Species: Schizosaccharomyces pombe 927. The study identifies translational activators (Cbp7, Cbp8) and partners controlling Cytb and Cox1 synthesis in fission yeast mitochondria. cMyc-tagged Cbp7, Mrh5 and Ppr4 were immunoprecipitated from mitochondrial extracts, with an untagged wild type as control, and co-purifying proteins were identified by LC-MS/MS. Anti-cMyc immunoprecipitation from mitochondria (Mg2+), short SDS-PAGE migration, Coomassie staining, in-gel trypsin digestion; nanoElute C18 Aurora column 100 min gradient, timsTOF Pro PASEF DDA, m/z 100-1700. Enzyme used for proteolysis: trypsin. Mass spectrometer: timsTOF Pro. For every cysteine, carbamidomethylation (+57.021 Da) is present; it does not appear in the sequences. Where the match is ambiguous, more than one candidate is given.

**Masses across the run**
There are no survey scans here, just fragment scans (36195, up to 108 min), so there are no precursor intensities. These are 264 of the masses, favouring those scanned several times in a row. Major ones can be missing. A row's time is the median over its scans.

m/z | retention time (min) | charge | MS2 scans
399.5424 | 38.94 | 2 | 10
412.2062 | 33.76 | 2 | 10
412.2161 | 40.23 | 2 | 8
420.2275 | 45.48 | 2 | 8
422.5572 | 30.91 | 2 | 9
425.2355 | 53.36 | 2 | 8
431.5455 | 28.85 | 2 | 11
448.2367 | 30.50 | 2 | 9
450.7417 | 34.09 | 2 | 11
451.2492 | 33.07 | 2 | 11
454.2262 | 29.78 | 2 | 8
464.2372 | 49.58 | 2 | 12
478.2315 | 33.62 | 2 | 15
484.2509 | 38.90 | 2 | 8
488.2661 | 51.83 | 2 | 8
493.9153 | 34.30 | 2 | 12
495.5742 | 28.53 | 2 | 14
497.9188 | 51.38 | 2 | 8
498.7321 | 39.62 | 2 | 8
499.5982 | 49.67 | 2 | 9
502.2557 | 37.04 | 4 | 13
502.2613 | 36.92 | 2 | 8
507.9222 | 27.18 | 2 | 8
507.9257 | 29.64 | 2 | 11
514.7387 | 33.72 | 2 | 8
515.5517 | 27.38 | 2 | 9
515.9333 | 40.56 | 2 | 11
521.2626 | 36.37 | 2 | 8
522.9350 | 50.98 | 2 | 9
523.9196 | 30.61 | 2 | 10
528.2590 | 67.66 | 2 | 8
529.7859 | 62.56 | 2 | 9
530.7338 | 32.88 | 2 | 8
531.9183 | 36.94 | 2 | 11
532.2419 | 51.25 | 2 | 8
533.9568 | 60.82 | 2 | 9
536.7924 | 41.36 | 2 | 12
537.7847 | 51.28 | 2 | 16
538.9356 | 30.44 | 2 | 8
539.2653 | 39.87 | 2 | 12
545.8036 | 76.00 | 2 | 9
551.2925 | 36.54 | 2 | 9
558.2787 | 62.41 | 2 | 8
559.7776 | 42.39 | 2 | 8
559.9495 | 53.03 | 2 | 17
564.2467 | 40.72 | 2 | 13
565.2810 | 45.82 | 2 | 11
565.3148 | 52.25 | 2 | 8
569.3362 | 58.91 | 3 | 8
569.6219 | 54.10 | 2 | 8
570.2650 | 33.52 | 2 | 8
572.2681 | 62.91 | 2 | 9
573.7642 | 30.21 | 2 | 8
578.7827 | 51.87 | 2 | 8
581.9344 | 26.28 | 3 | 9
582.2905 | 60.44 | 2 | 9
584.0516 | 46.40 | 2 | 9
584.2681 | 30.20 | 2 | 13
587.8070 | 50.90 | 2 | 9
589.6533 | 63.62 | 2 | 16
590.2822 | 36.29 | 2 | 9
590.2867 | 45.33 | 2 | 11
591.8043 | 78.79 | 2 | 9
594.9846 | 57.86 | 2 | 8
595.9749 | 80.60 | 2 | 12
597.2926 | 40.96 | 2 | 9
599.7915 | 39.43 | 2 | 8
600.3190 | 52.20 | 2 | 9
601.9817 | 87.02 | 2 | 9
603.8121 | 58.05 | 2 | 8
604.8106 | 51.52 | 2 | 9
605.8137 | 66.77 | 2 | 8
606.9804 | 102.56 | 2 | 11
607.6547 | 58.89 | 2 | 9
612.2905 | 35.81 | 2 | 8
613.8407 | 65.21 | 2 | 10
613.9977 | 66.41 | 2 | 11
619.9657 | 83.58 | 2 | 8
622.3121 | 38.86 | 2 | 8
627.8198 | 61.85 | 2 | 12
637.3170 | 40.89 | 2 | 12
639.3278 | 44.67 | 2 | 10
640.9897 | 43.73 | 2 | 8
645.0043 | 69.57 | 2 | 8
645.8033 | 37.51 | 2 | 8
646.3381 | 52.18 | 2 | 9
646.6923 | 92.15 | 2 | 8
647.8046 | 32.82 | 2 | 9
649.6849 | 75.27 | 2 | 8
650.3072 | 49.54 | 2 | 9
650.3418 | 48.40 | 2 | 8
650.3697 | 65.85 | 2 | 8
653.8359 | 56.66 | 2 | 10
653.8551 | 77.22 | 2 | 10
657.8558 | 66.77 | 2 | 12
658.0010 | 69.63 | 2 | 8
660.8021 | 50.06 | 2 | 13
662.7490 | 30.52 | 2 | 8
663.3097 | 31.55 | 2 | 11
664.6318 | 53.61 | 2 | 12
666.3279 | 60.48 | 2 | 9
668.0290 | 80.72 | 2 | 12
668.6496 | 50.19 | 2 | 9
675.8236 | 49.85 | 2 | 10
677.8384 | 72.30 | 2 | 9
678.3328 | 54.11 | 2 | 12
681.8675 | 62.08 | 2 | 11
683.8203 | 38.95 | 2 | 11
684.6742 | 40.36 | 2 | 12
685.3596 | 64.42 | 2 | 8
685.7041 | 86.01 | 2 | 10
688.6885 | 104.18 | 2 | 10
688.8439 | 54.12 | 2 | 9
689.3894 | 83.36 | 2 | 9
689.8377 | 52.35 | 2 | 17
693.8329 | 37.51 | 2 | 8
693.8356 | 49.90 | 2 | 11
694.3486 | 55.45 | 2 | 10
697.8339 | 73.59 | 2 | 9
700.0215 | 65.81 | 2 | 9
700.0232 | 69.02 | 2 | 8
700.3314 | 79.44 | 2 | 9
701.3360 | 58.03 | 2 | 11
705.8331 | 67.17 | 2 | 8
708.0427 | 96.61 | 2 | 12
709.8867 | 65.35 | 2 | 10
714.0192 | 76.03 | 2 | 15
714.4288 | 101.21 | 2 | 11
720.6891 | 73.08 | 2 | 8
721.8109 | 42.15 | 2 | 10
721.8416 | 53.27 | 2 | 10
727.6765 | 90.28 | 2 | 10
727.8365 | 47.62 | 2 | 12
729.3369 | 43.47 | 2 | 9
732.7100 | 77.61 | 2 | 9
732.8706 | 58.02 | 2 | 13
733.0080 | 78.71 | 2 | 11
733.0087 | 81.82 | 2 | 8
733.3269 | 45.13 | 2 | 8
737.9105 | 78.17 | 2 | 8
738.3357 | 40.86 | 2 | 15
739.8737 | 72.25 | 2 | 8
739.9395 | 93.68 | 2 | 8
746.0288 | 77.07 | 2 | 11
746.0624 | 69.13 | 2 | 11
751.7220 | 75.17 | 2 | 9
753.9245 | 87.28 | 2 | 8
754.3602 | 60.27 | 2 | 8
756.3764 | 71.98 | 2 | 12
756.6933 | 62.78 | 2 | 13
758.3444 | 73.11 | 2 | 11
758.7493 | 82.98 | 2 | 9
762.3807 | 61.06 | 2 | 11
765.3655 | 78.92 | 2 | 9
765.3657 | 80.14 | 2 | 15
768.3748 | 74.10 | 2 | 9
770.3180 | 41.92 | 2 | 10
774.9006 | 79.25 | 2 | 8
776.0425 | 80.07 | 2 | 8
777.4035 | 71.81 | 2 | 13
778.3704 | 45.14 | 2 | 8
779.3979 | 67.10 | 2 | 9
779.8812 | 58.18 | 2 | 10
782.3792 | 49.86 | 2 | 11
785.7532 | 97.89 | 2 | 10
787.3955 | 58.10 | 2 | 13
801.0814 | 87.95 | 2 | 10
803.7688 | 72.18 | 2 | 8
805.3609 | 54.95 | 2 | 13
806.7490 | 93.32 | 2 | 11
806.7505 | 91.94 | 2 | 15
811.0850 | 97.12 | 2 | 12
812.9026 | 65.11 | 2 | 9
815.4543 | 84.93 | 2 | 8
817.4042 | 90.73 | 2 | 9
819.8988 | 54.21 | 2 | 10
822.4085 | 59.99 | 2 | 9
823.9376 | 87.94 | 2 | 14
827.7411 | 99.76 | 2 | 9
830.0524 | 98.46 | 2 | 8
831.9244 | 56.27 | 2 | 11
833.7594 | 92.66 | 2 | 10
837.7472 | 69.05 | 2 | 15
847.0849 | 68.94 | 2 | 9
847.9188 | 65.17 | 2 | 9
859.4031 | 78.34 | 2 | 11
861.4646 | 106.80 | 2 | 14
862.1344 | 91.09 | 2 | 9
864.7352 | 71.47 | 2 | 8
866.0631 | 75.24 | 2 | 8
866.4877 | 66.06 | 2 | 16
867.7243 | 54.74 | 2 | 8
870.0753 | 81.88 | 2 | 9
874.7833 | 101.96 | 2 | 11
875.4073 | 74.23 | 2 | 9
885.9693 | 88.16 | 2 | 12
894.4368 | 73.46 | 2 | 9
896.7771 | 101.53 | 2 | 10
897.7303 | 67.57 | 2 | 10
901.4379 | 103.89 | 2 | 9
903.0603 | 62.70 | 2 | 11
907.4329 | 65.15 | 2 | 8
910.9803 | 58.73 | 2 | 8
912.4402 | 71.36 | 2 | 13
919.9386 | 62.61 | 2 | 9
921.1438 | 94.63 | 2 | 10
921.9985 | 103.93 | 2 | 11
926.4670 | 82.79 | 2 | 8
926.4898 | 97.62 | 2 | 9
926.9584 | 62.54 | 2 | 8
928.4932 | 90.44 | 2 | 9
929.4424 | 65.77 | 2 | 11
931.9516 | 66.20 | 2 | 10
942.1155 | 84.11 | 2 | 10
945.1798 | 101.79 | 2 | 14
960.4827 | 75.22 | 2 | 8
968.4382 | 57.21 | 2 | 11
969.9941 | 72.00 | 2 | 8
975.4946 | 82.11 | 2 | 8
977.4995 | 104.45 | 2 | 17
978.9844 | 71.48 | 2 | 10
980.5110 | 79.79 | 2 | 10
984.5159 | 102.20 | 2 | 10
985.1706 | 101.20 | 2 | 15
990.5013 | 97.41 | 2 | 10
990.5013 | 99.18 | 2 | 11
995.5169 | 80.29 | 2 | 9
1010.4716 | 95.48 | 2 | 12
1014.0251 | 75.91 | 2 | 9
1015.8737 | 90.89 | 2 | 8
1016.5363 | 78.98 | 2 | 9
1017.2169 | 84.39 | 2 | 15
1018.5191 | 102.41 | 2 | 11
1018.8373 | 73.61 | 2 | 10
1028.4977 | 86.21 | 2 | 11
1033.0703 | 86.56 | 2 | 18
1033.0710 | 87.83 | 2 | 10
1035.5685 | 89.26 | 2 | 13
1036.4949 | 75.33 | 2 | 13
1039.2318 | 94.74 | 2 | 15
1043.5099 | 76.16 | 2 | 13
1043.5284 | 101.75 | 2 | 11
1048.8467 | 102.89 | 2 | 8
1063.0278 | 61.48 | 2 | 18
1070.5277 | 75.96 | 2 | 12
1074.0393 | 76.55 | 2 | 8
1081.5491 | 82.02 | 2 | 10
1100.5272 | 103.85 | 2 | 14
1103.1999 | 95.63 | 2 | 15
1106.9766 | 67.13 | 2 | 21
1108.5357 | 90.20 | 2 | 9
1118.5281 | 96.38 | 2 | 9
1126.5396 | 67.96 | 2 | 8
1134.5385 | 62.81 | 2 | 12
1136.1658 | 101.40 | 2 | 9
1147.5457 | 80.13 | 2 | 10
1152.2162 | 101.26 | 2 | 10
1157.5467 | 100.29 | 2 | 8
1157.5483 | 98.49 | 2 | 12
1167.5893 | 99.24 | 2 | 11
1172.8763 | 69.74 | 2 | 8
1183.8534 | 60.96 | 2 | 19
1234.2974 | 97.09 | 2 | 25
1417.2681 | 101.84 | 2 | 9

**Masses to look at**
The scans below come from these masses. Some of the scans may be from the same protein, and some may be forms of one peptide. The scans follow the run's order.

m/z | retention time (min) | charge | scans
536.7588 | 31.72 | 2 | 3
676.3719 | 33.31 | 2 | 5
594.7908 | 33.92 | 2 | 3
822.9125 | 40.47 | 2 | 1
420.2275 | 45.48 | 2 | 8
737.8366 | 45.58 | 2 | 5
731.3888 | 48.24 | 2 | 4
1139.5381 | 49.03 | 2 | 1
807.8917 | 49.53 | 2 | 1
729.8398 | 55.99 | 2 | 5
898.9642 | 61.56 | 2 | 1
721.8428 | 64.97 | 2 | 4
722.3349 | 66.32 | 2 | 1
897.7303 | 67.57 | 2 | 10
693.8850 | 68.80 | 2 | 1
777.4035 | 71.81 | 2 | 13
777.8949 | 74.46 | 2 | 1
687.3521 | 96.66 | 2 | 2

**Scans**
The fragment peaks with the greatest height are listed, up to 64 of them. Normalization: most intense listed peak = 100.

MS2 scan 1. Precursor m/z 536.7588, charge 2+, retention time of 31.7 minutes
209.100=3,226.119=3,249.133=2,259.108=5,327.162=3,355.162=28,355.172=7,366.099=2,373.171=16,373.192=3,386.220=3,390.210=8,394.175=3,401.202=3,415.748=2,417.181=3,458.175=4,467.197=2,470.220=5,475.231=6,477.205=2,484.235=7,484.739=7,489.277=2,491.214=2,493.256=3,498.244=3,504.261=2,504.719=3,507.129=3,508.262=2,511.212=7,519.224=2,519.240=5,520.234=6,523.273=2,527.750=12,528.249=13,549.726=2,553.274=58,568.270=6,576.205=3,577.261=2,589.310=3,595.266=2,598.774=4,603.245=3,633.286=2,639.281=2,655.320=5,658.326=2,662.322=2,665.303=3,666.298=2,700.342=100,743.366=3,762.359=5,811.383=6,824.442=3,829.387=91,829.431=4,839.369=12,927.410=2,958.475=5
Peak assignments:
390.210,y3
553.274,y4
700.342,y5
829.387,y6
373.171,b3
520.234,b4
811.383,y6-H2O
226.119,b2-H2O
355.162,b3-H2O
527.750,precursor-H2O^2
528.249,precursor-NH3^2
ID: DKEFYQSR, probability 99%

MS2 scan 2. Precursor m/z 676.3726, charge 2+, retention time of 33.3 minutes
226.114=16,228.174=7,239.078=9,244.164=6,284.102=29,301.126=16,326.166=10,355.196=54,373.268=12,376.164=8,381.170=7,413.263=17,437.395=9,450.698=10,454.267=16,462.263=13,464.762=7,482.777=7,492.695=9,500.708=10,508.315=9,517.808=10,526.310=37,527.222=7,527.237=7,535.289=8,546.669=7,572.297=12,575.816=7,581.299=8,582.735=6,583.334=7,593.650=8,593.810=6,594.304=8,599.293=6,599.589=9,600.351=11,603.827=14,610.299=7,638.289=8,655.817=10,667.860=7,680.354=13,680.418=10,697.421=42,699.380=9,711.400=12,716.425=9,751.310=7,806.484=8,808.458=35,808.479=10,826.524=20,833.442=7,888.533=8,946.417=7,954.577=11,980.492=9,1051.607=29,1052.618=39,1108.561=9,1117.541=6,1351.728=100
Peak assignments:
244.164,y2
697.421,y6
413.263,y7^2
954.577,y8
1051.607,y9
526.310,y9^2
583.334,y10^2
301.126,b2
527.222,b4
980.492,b8
1108.561,b9
808.479,y7-NH3
517.808,y9-NH3^2
284.102,b2-NH3
638.289,b5-NH3
594.304,b10-H2O^2
667.860,precursor-NH3^2
1351.728,precursor
355.196,internal-PEK
454.267,internal-KPEV
680.354,internal-PEKPEV
ID: WNPEKPEVKPK, probability 99%

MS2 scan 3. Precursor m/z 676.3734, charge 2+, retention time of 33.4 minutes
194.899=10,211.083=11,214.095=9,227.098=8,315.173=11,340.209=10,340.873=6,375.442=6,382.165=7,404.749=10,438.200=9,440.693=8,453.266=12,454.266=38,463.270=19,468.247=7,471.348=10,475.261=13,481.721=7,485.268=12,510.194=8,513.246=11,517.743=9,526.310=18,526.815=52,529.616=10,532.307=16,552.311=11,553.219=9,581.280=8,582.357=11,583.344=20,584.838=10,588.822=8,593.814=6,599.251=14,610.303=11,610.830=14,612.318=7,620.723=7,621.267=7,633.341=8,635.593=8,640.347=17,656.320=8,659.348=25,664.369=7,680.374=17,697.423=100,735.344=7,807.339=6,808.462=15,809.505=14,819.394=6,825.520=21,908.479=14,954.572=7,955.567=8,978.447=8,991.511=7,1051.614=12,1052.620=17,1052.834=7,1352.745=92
Same precursor as scan 2 and at about the same time. Shared peaks include scan 2's y6, y8, y9 and y9^2.
Peak assignments:
697.423,y6
825.520,y7
954.572,y8
1051.614,y9
526.310,y9^2
582.357,y5-H2O
340.209,y6-H2O^2
404.749,y7-NH3^2
510.194,b4-NH3
735.344,b6-NH3
454.266,internal-KPEV
955.567,y8 isotope
ID: WNPEKPEVKPK, probability 99%

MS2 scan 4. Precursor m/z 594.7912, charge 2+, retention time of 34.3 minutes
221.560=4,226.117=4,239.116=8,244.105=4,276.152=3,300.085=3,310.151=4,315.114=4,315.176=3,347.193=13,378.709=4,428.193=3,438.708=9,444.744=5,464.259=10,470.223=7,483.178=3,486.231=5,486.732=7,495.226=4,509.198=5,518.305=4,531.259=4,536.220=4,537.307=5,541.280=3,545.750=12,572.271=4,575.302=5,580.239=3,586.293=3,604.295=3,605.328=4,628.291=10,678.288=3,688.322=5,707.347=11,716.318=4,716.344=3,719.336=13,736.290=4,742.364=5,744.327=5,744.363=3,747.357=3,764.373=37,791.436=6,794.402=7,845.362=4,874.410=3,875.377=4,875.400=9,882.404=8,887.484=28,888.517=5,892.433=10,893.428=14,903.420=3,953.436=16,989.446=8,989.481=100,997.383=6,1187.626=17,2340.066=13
Peak assignments:
464.259,y4
707.347,y6
764.373,y7
892.433,y8
989.481,y9
575.302,y5-H2O
874.410,y8-H2O
875.400,y8-NH3
486.231,y9-H2O^2
486.732,y9-NH3^2
ID: QAPQGNEAFAR, probability 99%

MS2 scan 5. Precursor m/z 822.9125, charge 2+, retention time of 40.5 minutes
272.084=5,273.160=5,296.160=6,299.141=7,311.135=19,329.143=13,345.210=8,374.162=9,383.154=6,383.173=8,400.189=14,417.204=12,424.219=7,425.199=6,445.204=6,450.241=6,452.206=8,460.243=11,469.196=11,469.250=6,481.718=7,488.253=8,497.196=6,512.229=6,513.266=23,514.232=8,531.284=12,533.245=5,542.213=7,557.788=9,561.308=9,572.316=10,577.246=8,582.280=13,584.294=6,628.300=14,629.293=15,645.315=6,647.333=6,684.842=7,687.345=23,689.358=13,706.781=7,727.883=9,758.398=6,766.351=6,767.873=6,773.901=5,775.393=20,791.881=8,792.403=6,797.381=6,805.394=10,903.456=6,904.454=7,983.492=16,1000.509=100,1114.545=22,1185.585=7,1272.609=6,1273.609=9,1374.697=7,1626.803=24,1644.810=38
Peak assignments:
775.393,y7
903.456,y8
1000.509,y9
1114.545,y10
557.788,y10^2
1185.585,y11
1272.609,y12
687.345,y13^2
460.243,b5
531.284,b6
645.315,b7
983.492,y9-NH3
584.294,y11-H2O^2
513.266,b6-H2O
628.300,b7-NH3
904.454,y8 isotope
1273.609,y12 isotope
ID: ISATSANPQSQGENLK, probability 90%

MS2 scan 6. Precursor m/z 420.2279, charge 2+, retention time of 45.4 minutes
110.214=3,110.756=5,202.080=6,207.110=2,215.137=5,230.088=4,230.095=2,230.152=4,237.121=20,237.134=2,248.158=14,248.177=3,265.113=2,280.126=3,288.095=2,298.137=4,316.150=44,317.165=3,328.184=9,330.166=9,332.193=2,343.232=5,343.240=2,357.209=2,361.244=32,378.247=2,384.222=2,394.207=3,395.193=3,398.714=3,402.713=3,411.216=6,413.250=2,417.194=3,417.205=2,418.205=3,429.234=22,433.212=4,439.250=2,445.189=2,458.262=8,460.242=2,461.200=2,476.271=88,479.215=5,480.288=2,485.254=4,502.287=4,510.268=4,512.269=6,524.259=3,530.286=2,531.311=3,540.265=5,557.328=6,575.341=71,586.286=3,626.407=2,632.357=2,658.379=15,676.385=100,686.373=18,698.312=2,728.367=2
Peak assignments:
248.158,y2
361.244,y3
476.271,y4
575.341,y5
676.385,y6
479.215,b4
230.152,y2-H2O
343.232,y3-H2O
458.262,y4-H2O
557.328,y5-H2O
658.379,y6-H2O
461.200,b4-H2O
237.121,a2
411.216,precursor-H2O^2
215.137,internal-LT
298.137,internal-TVD-H2O
316.150,internal-TVD
328.184,internal-VDL
330.166,internal-DLT
429.234,internal-TVDL
ID: YTVDLTK, probability 99%

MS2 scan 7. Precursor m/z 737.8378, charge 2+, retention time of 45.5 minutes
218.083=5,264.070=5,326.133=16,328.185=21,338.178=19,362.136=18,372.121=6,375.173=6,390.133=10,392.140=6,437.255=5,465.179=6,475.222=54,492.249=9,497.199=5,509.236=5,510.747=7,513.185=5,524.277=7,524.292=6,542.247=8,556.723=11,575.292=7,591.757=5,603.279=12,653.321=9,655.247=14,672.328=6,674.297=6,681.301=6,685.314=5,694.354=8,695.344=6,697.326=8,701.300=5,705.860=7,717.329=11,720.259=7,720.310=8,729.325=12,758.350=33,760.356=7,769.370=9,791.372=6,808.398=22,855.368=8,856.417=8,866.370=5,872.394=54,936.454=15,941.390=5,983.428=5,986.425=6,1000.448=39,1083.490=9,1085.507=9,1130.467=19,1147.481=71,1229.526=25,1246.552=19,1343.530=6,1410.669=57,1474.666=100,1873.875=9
Peak assignments:
338.178,y2
437.255,y3
524.277,y4
758.350,y6
872.394,y7
1000.448,y8
1147.481,y9
1246.552,y10
681.301,y11^2
328.185,b3
475.222,b4
603.279,b5
717.329,b6
694.354,y6-CH4SO
808.398,y7-CH4SO
855.368,y7-NH3
936.454,y8-CH4SO
983.428,y8-NH3
1083.490,y9-CH4SO
1130.467,y9-NH3
1229.526,y10-NH3
653.321,b6-CH4SO
729.325,precursor-NH3^2
1474.666,precursor
362.136,internal-DVM[Oxidation]
ID: LDVM[Oxidation]QNSM[Oxidation]SVYR, probability 99%

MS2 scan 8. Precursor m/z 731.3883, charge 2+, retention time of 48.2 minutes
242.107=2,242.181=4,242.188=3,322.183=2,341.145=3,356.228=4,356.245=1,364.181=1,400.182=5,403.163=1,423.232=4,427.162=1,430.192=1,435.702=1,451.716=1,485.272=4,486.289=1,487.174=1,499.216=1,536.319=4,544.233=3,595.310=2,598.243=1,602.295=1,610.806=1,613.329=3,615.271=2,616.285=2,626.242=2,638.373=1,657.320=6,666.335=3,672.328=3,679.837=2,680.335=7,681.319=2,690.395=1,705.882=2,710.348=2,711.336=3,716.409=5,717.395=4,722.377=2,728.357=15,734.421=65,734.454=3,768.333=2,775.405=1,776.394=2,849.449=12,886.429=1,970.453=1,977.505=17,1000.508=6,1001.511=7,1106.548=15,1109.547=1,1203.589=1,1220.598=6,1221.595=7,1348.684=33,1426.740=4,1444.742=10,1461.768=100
Peak assignments:
322.183,y2
423.232,y3
536.319,y4
734.421,y6
849.449,y7
977.505,y8
1106.548,y9
1220.598,y10
610.806,y10^2
1348.684,y11
242.188,b2
356.228,b3
485.272,b4
613.329,b5
728.357,b6
716.409,y6-H2O
717.395,y6-NH3
666.335,y11-NH3^2
710.348,b6-H2O
711.336,b6-NH3
722.377,precursor-H2O^2
1461.768,precursor
341.145,internal-QDP
1221.595,y10 isotope
ID: IKNEQDPTLTFR, probability 99%

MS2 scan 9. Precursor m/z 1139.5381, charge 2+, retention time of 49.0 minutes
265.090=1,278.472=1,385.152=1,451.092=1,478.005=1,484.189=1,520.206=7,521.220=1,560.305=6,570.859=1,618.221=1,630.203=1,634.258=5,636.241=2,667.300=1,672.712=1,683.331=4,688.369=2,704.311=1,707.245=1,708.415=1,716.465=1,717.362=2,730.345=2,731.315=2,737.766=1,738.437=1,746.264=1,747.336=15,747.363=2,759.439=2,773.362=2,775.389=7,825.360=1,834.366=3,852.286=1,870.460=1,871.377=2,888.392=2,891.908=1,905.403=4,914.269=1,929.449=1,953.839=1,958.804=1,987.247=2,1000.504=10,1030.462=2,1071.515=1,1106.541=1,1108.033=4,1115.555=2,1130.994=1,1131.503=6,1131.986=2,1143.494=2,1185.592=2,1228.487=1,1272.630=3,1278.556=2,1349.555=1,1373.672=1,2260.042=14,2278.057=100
Relative to scan 5, this peptide measures about 633.25 Da heavier. Shared peaks include scan 5's y7, y9, y11 and y12. Moved by the same mass: scan 5's b7 to 1278.556 (b13 here).
Peak assignments:
560.305,y5
688.369,y6
775.389,y7
1000.504,y9
1185.592,y11
1272.630,y12
1373.672,y13
520.206,b5
634.258,b6
747.336,b7
834.366,b8
905.403,b9
1278.556,b13
888.392,b9-NH3
2278.057,precursor
ID: M[Oxidation]ATEANISATSANPQSQGENLK, probability 99%

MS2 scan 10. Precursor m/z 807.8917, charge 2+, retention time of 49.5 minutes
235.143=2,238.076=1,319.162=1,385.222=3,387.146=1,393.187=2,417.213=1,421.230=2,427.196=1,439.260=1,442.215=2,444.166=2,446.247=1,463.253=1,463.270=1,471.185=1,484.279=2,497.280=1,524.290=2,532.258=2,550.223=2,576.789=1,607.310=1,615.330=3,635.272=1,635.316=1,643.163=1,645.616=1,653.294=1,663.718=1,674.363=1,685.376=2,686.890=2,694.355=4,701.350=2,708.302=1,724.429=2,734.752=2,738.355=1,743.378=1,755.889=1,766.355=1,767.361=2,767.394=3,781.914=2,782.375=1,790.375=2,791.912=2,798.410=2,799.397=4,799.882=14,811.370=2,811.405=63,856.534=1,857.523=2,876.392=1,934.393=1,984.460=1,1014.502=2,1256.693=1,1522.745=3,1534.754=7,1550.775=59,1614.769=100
Peak assignments:
524.290,y4
385.222,b3
484.279,b4
615.330,b5
743.378,b6
694.355,y6-CH4SO
1614.769,precursor
ID: RLDVMQNSM[Oxidation]SVYR, probability 30%; alternatively RLDVM[Oxidation]QNSMSVYR, probability 15%
The doubt is over which residue is modified.

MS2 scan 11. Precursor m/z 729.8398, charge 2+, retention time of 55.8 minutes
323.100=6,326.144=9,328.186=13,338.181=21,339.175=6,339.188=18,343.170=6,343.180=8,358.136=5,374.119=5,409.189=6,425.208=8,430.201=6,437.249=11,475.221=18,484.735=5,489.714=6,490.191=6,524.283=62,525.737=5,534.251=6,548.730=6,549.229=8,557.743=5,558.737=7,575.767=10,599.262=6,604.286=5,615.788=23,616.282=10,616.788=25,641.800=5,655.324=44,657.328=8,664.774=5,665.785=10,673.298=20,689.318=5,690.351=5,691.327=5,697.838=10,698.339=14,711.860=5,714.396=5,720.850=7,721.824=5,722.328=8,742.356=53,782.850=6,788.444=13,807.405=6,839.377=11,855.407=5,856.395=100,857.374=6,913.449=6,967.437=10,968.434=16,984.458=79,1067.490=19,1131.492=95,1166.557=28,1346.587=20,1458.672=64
Against scan 7, this peptide measures about 16.00 Da lighter. Shared peaks include scan 7's b3, b4, y2, y3 and y4. Moved by the same mass, divided by the ion's charge: scan 7's y6 to 742.356, y7 to 856.395, y8 to 984.458, y9 to 1131.492, y11^2 to 673.298.
Peak assignments:
338.181,y2
437.249,y3
524.283,y4
655.324,y5
742.356,y6
856.395,y7
984.458,y8
1131.492,y9
615.788,y10^2
673.298,y11^2
328.186,b3
475.221,b4
839.377,y7-NH3
967.437,y8-NH3
1067.490,y9-CH4SO
1166.557,y10-CH4SO
697.838,precursor-CH4SO^2
1458.672,precursor
698.339,precursor-CH4SO^2 isotope
ID: LDVM[Oxidation]QNSMSVYR, probability 99%

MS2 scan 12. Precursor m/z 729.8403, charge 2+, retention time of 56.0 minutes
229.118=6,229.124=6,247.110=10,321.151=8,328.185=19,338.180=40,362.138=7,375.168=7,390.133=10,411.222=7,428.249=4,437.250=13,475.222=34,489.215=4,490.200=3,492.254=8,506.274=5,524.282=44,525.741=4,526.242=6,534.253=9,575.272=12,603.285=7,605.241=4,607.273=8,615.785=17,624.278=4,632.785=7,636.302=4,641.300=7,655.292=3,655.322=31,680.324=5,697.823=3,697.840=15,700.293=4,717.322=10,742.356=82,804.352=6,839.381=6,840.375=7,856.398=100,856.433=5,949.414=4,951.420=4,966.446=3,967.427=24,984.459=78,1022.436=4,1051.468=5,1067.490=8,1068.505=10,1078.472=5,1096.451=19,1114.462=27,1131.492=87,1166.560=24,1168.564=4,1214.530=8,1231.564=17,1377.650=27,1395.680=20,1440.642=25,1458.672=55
The same precursor as scan 11 and at about the same time. The peaks in common include that scan's y3, y4, y5, y6, y7, y8, y9 and y10^2.
Peak assignments:
338.180,y2
437.250,y3
524.282,y4
655.322,y5
742.356,y6
856.398,y7
984.459,y8
1131.492,y9
615.785,y10^2
229.118,b2
328.185,b3
475.222,b4
603.285,b5
717.322,b6
804.352,b7
1022.436,b9
321.151,y2-NH3
506.274,y4-H2O
839.381,y7-NH3
966.446,y8-H2O
967.427,y8-NH3
1067.490,y9-CH4SO
1114.462,y9-NH3
1166.560,y10-CH4SO
607.273,y10-NH3^2
411.222,b4-CH4SO
700.293,b6-NH3
697.840,precursor-CH4SO^2
1458.672,precursor
247.110,internal-VM[Oxidation]
362.138,internal-DVM[Oxidation]
375.168,internal-VM[Oxidation]Q
489.215,internal-VM[Oxidation]QN
490.200,internal-DVM[Oxidation]Q
ID: LDVM[Oxidation]QNSMSVYR, probability 99%

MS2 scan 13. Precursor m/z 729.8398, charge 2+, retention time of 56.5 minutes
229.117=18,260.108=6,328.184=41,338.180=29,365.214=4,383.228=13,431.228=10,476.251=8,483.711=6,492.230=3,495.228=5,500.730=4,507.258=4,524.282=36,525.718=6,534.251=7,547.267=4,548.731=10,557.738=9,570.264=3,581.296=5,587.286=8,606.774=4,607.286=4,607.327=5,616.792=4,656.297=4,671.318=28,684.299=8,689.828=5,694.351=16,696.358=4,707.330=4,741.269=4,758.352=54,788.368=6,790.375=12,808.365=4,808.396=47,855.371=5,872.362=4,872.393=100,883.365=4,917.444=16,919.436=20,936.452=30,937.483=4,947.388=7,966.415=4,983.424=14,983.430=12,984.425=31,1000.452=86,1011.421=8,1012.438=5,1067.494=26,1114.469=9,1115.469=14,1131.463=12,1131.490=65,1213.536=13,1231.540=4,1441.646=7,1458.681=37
The same precursor as scan 11. A modification may sit on another residue here, which would move the fragments between the two sites. Shared peaks include that scan's b3, y2, y4 and y9.
Peak assignments:
338.180,y2
524.282,y4
671.318,y5
758.352,y6
872.393,y7
1000.452,y8
500.730,y8^2
1131.490,y9
229.117,b2
328.184,b3
587.286,b5
507.258,y4-NH3
694.351,y6-CH4SO
808.396,y7-CH4SO
855.371,y7-NH3
936.452,y8-CH4SO
983.424,y8-NH3
1067.494,y9-CH4SO
1114.469,y9-NH3
557.738,y9-NH3^2
1213.536,y10-NH3
606.774,y10-H2O^2
570.264,b5-NH3
684.299,b6-NH3
260.108,internal-MQ
ID: LDVMQNSM[Oxidation]SVYR, probability 99%

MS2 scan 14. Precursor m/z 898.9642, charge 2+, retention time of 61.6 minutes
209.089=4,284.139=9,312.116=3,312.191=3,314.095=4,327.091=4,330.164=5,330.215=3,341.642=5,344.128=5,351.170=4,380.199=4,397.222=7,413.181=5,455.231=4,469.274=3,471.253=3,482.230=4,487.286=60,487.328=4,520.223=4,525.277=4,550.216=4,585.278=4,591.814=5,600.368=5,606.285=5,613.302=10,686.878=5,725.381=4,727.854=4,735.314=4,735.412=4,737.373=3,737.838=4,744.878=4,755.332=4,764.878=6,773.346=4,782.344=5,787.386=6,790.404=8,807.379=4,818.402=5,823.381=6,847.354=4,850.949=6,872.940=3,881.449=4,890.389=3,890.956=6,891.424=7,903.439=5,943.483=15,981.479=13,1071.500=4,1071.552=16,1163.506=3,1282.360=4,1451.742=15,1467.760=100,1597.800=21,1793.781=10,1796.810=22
Peak assignments:
487.286,y4
600.368,y5
943.483,y8
1071.552,y9
1467.760,y12
330.164,b3
613.302,b5
469.274,y4-H2O
725.381,y12-H2O^2
790.404,y13-NH3^2
284.139,internal-PW
397.222,internal-PWL
413.181,internal-EPW
ID: SIEPWLQNDNIPKDK, probability 90%

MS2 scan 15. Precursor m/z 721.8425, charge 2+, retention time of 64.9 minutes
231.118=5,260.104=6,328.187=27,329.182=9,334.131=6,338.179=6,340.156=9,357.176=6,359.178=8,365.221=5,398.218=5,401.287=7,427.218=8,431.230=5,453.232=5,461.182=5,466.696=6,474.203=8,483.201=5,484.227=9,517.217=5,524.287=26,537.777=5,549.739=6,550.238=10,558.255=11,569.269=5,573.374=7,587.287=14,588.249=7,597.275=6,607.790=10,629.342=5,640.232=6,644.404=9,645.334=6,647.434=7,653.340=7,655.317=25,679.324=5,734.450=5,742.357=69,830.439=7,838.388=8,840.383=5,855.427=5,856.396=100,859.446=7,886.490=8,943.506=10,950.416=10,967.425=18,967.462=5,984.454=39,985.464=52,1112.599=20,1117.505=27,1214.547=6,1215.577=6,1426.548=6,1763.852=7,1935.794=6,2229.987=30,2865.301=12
Against scan 11, the neutral mass is about 15.99 Da lighter. The peaks in common include that scan's b3, y2, y4, y5, y6, y7 and y8. Moved by the same mass, divided by the ion's charge: that scan's y10^2 to 607.790.
Peak assignments:
338.179,y2
524.287,y4
655.317,y5
742.357,y6
856.396,y7
984.454,y8
558.255,y9^2
1214.547,y10
607.790,y10^2
328.187,b3
587.287,b5
838.388,y7-H2O
967.425,y8-NH3
484.227,y8-NH3^2
549.739,y9-NH3^2
569.269,b5-H2O
231.118,internal-VM
260.104,internal-MQ
359.178,internal-VMQ
461.182,internal-MQNS
474.203,internal-DVMQ
ID: LDVMQNSMSVYR, probability 99%

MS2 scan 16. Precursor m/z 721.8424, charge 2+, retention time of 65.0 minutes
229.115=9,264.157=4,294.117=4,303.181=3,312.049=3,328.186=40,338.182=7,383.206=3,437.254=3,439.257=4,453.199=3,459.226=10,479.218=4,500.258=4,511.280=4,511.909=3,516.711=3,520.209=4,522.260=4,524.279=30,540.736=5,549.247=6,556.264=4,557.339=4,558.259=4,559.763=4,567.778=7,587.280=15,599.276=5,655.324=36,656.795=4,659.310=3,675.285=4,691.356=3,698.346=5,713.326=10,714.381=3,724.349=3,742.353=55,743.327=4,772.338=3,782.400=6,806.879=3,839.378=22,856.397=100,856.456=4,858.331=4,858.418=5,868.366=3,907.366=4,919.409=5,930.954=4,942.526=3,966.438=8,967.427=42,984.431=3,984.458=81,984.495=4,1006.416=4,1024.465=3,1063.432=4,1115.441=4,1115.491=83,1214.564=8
Same precursor as scan 15 and at about the same time. The peaks in common include that scan's y2, y4, y5, y6, y7, y8, y9^2 and y10.
Peak assignments:
338.182,y2
437.254,y3
524.279,y4
655.324,y5
742.353,y6
856.397,y7
984.458,y8
1115.491,y9
558.259,y9^2
1214.564,y10
229.115,b2
328.186,b3
459.226,b4
587.280,b5
919.409,b8
1006.416,b9
724.349,y6-H2O
839.378,y7-NH3
966.438,y8-H2O
967.427,y8-NH3
549.247,y9-H2O^2
599.276,y10-NH3^2
656.795,y11-NH3^2
713.326,precursor-NH3^2
ID: LDVMQNSMSVYR, probability 99%

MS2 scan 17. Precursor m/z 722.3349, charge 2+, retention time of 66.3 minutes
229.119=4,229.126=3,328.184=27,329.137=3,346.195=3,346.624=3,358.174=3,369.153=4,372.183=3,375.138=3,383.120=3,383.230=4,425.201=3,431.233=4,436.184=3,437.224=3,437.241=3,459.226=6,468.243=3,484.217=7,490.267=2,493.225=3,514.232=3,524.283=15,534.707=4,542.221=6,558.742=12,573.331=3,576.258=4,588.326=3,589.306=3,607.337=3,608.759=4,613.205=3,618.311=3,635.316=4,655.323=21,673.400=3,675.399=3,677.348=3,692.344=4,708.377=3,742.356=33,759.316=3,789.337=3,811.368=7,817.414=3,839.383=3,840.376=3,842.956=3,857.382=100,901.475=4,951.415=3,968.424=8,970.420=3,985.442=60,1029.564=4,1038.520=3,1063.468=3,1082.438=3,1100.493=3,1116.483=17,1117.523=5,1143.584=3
Compared with scan 15, the neutral mass is about 0.98 Da heavier. Shared peaks include scan 15's b3, y4, y5 and y6. Moved by the same mass, divided by the ion's charge: scan 15's y7 to 857.382, y8 to 985.442, y9^2 to 558.742.
Peak assignments:
524.283,y4
655.323,y5
742.356,y6
857.382,y7
985.442,y8
493.225,y8^2
1116.483,y9
558.742,y9^2
229.119,b2
328.184,b3
459.226,b4
968.424,y8-NH3
484.217,y8-H2O^2
431.233,a4
ID: LDVMQN[Deamidated]SMSVYR, probability 99%

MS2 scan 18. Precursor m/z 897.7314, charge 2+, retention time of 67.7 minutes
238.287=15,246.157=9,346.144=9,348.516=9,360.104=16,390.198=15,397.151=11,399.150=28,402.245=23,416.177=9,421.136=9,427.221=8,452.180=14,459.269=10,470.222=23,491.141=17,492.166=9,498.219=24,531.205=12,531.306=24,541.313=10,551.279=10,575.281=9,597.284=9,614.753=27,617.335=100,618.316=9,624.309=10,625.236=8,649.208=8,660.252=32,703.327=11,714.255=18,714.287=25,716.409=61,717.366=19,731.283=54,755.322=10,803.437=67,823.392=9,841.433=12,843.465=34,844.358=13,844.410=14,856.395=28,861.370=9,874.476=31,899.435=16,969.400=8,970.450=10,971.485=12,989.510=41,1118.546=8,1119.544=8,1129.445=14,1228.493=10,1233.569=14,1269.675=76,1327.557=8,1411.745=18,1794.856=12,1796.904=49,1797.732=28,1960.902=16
Peak assignments: none made
ID: none found

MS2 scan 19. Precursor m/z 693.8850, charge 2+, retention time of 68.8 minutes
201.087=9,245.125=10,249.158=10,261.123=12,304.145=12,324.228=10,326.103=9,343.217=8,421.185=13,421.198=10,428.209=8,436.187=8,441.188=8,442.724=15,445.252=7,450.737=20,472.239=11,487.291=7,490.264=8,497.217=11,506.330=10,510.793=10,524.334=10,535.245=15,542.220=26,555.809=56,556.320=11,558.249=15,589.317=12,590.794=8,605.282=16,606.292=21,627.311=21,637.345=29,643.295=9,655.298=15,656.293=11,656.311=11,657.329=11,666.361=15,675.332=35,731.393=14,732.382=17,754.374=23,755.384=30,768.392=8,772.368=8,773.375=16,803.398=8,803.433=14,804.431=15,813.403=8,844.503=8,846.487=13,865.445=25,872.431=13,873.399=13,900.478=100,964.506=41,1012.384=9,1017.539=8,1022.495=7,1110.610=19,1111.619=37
Peak assignments:
506.330,y4
666.361,y5
803.433,y6
900.478,y7
450.737,y7^2
1110.610,y9
555.809,y9^2
637.345,y10^2
487.291,b4
249.158,a2
445.252,internal-PLPH
542.220,internal-PHCF
558.249,internal-HCFI
605.282,internal-PLPHC
655.298,internal-PHCFI
754.374,internal-PHCFIV
ID: IYPLPHCFIVK, probability 99%

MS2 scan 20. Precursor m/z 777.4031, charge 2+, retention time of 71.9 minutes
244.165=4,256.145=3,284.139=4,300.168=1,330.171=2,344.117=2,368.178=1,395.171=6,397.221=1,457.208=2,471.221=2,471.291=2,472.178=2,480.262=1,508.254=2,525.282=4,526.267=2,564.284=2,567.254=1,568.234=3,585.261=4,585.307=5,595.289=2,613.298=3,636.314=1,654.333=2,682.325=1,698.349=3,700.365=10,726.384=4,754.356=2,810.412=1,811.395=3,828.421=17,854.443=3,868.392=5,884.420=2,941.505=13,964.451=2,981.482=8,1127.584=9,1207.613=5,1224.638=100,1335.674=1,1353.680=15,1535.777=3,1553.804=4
Compared with scan 14, the neutral mass is about 243.12 Da lighter. The peaks in common include scan 14's b5. Shifted by that mass: that scan's y4 to 244.165 (y2 here), y8 to 700.365 (y6 here), y9 to 828.421 (y7 here), y12 to 1224.638 (y10 here).
Peak assignments:
244.165,y2
471.291,y4
700.365,y6
828.421,y7
941.505,y8
1127.584,y9
1224.638,y10
1353.680,y11
613.298,b5
726.384,b6
854.443,b7
810.412,y7-H2O
811.395,y7-NH3
1207.613,y10-NH3
1335.674,y11-H2O
595.289,b5-H2O
585.307,a5
1553.804,precursor
256.145,internal-PW-CO
284.139,internal-PW
300.168,internal-WL
397.221,internal-PWL
457.208,internal-NDNI
471.221,internal-LQND
472.178,internal-QNDN
525.282,internal-PWLQ
526.267,internal-IEPW
754.356,internal-PWLQND
ID: SIEPWLQNDNIPK, probability 99%

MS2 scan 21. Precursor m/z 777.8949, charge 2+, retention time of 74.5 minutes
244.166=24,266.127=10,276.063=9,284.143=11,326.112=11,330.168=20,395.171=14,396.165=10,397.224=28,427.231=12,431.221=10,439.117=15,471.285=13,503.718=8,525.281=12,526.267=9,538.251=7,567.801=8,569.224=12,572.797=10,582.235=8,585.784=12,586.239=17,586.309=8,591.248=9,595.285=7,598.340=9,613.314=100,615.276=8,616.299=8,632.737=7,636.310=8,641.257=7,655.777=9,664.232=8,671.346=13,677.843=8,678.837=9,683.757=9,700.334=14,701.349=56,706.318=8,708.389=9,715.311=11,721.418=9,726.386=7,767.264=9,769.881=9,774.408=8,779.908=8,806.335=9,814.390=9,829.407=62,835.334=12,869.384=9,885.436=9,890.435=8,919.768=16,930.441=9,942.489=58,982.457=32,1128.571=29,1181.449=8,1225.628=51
Against scan 20, this peptide measures about 0.98 Da heavier. The peaks in common include that scan's b6, y2 and y4. Moved by the same mass: scan 20's y6 to 701.349, y7 to 829.407, y8 to 942.489, y9 to 1128.571, y10 to 1225.628.
Peak assignments:
244.166,y2
471.285,y4
701.349,y6
829.407,y7
942.489,y8
1128.571,y9
1225.628,y10
613.314,y10^2
677.843,y11^2
330.168,b3
726.386,b6
595.285,b5-H2O
397.224,internal-PWL
525.281,internal-PWLQ
526.267,internal-IEPW
ID: SIEPWLQN[Deamidated]DNIPK, probability 80%; alternatively SIEPWLQNDN[Deamidated]IPK, probability 15%
The doubt is over which residue is modified.

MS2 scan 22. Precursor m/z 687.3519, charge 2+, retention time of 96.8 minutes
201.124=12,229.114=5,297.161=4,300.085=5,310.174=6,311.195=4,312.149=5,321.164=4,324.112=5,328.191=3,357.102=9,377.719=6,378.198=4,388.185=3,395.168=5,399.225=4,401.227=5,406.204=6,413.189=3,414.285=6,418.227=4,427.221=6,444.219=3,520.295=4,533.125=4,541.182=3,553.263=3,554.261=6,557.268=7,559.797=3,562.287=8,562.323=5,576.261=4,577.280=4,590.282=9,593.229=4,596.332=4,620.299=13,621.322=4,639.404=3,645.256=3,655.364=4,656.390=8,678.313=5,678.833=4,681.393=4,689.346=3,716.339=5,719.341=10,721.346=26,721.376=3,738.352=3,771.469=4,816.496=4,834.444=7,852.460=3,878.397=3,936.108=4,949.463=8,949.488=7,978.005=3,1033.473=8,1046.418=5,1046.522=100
Peak assignments:
310.174,y2
620.299,y4
721.346,y5
834.444,y6
949.463,y7
1046.522,y8
229.114,b2
328.191,b3
621.322,y10-NH3^2
201.124,a2
678.833,precursor-NH3^2
378.198,internal-LTY
590.282,internal-PDLTY
ID: DLVPDLTYFYK, probability 99%

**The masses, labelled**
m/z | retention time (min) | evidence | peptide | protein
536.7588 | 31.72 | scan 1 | DKEFYQSR | sdh2
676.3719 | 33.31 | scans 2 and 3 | WNPEKPEVKPK | sdh2
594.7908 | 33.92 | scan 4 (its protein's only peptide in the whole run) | QAPQGNEAFAR | oga1 (rests on one peptide)
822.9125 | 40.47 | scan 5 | ISATSANPQSQGENLK | sdh2
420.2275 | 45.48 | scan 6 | YTVDLTK | sdh2
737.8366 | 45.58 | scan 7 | LDVM[Oxidation]QNSM[Oxidation]SVYR | sdh2
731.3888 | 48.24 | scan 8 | IKNEQDPTLTFR | sdh2
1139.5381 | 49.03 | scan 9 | M[Oxidation]ATEANISATSANPQSQGENLK | sdh2
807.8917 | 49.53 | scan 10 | RLDVMQNSM[Oxidation]SVYR (only a guess) | sdh2, if the peptide is right
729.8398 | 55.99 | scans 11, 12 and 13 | LDVM[Oxidation]QNSMSVYR | sdh2
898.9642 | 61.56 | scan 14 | SIEPWLQNDNIPKDK | sdh2
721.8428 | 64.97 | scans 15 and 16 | LDVMQNSMSVYR | sdh2
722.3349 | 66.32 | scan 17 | LDVMQN[Deamidated]SMSVYR | sdh2
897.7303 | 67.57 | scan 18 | unlabelled | -
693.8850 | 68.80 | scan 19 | IYPLPHCFIVK | sdh2
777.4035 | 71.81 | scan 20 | SIEPWLQNDNIPK | sdh2
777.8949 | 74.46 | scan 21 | SIEPWLQN[Deamidated]DNIPK (site uncertain) | sdh2
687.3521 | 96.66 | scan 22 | DLVPDLTYFYK | sdh2

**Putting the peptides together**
- Scans 1, 2, 3, 5, 6, 7, 8, 9, 11, 12, 13, 14, 15, 16, 17, 19, 20, 21 and 22: 11 peptides of Succinate dehydrogenase [ubiquinone] iron-sulfur subunit, mitochondrial (sdh2, P21911). These scans cover residues 24-45, 52-62, 66-72, 84-95, 131-152, 156-176 and 233-244 of its 275 residues. Scan 10 may belong here too.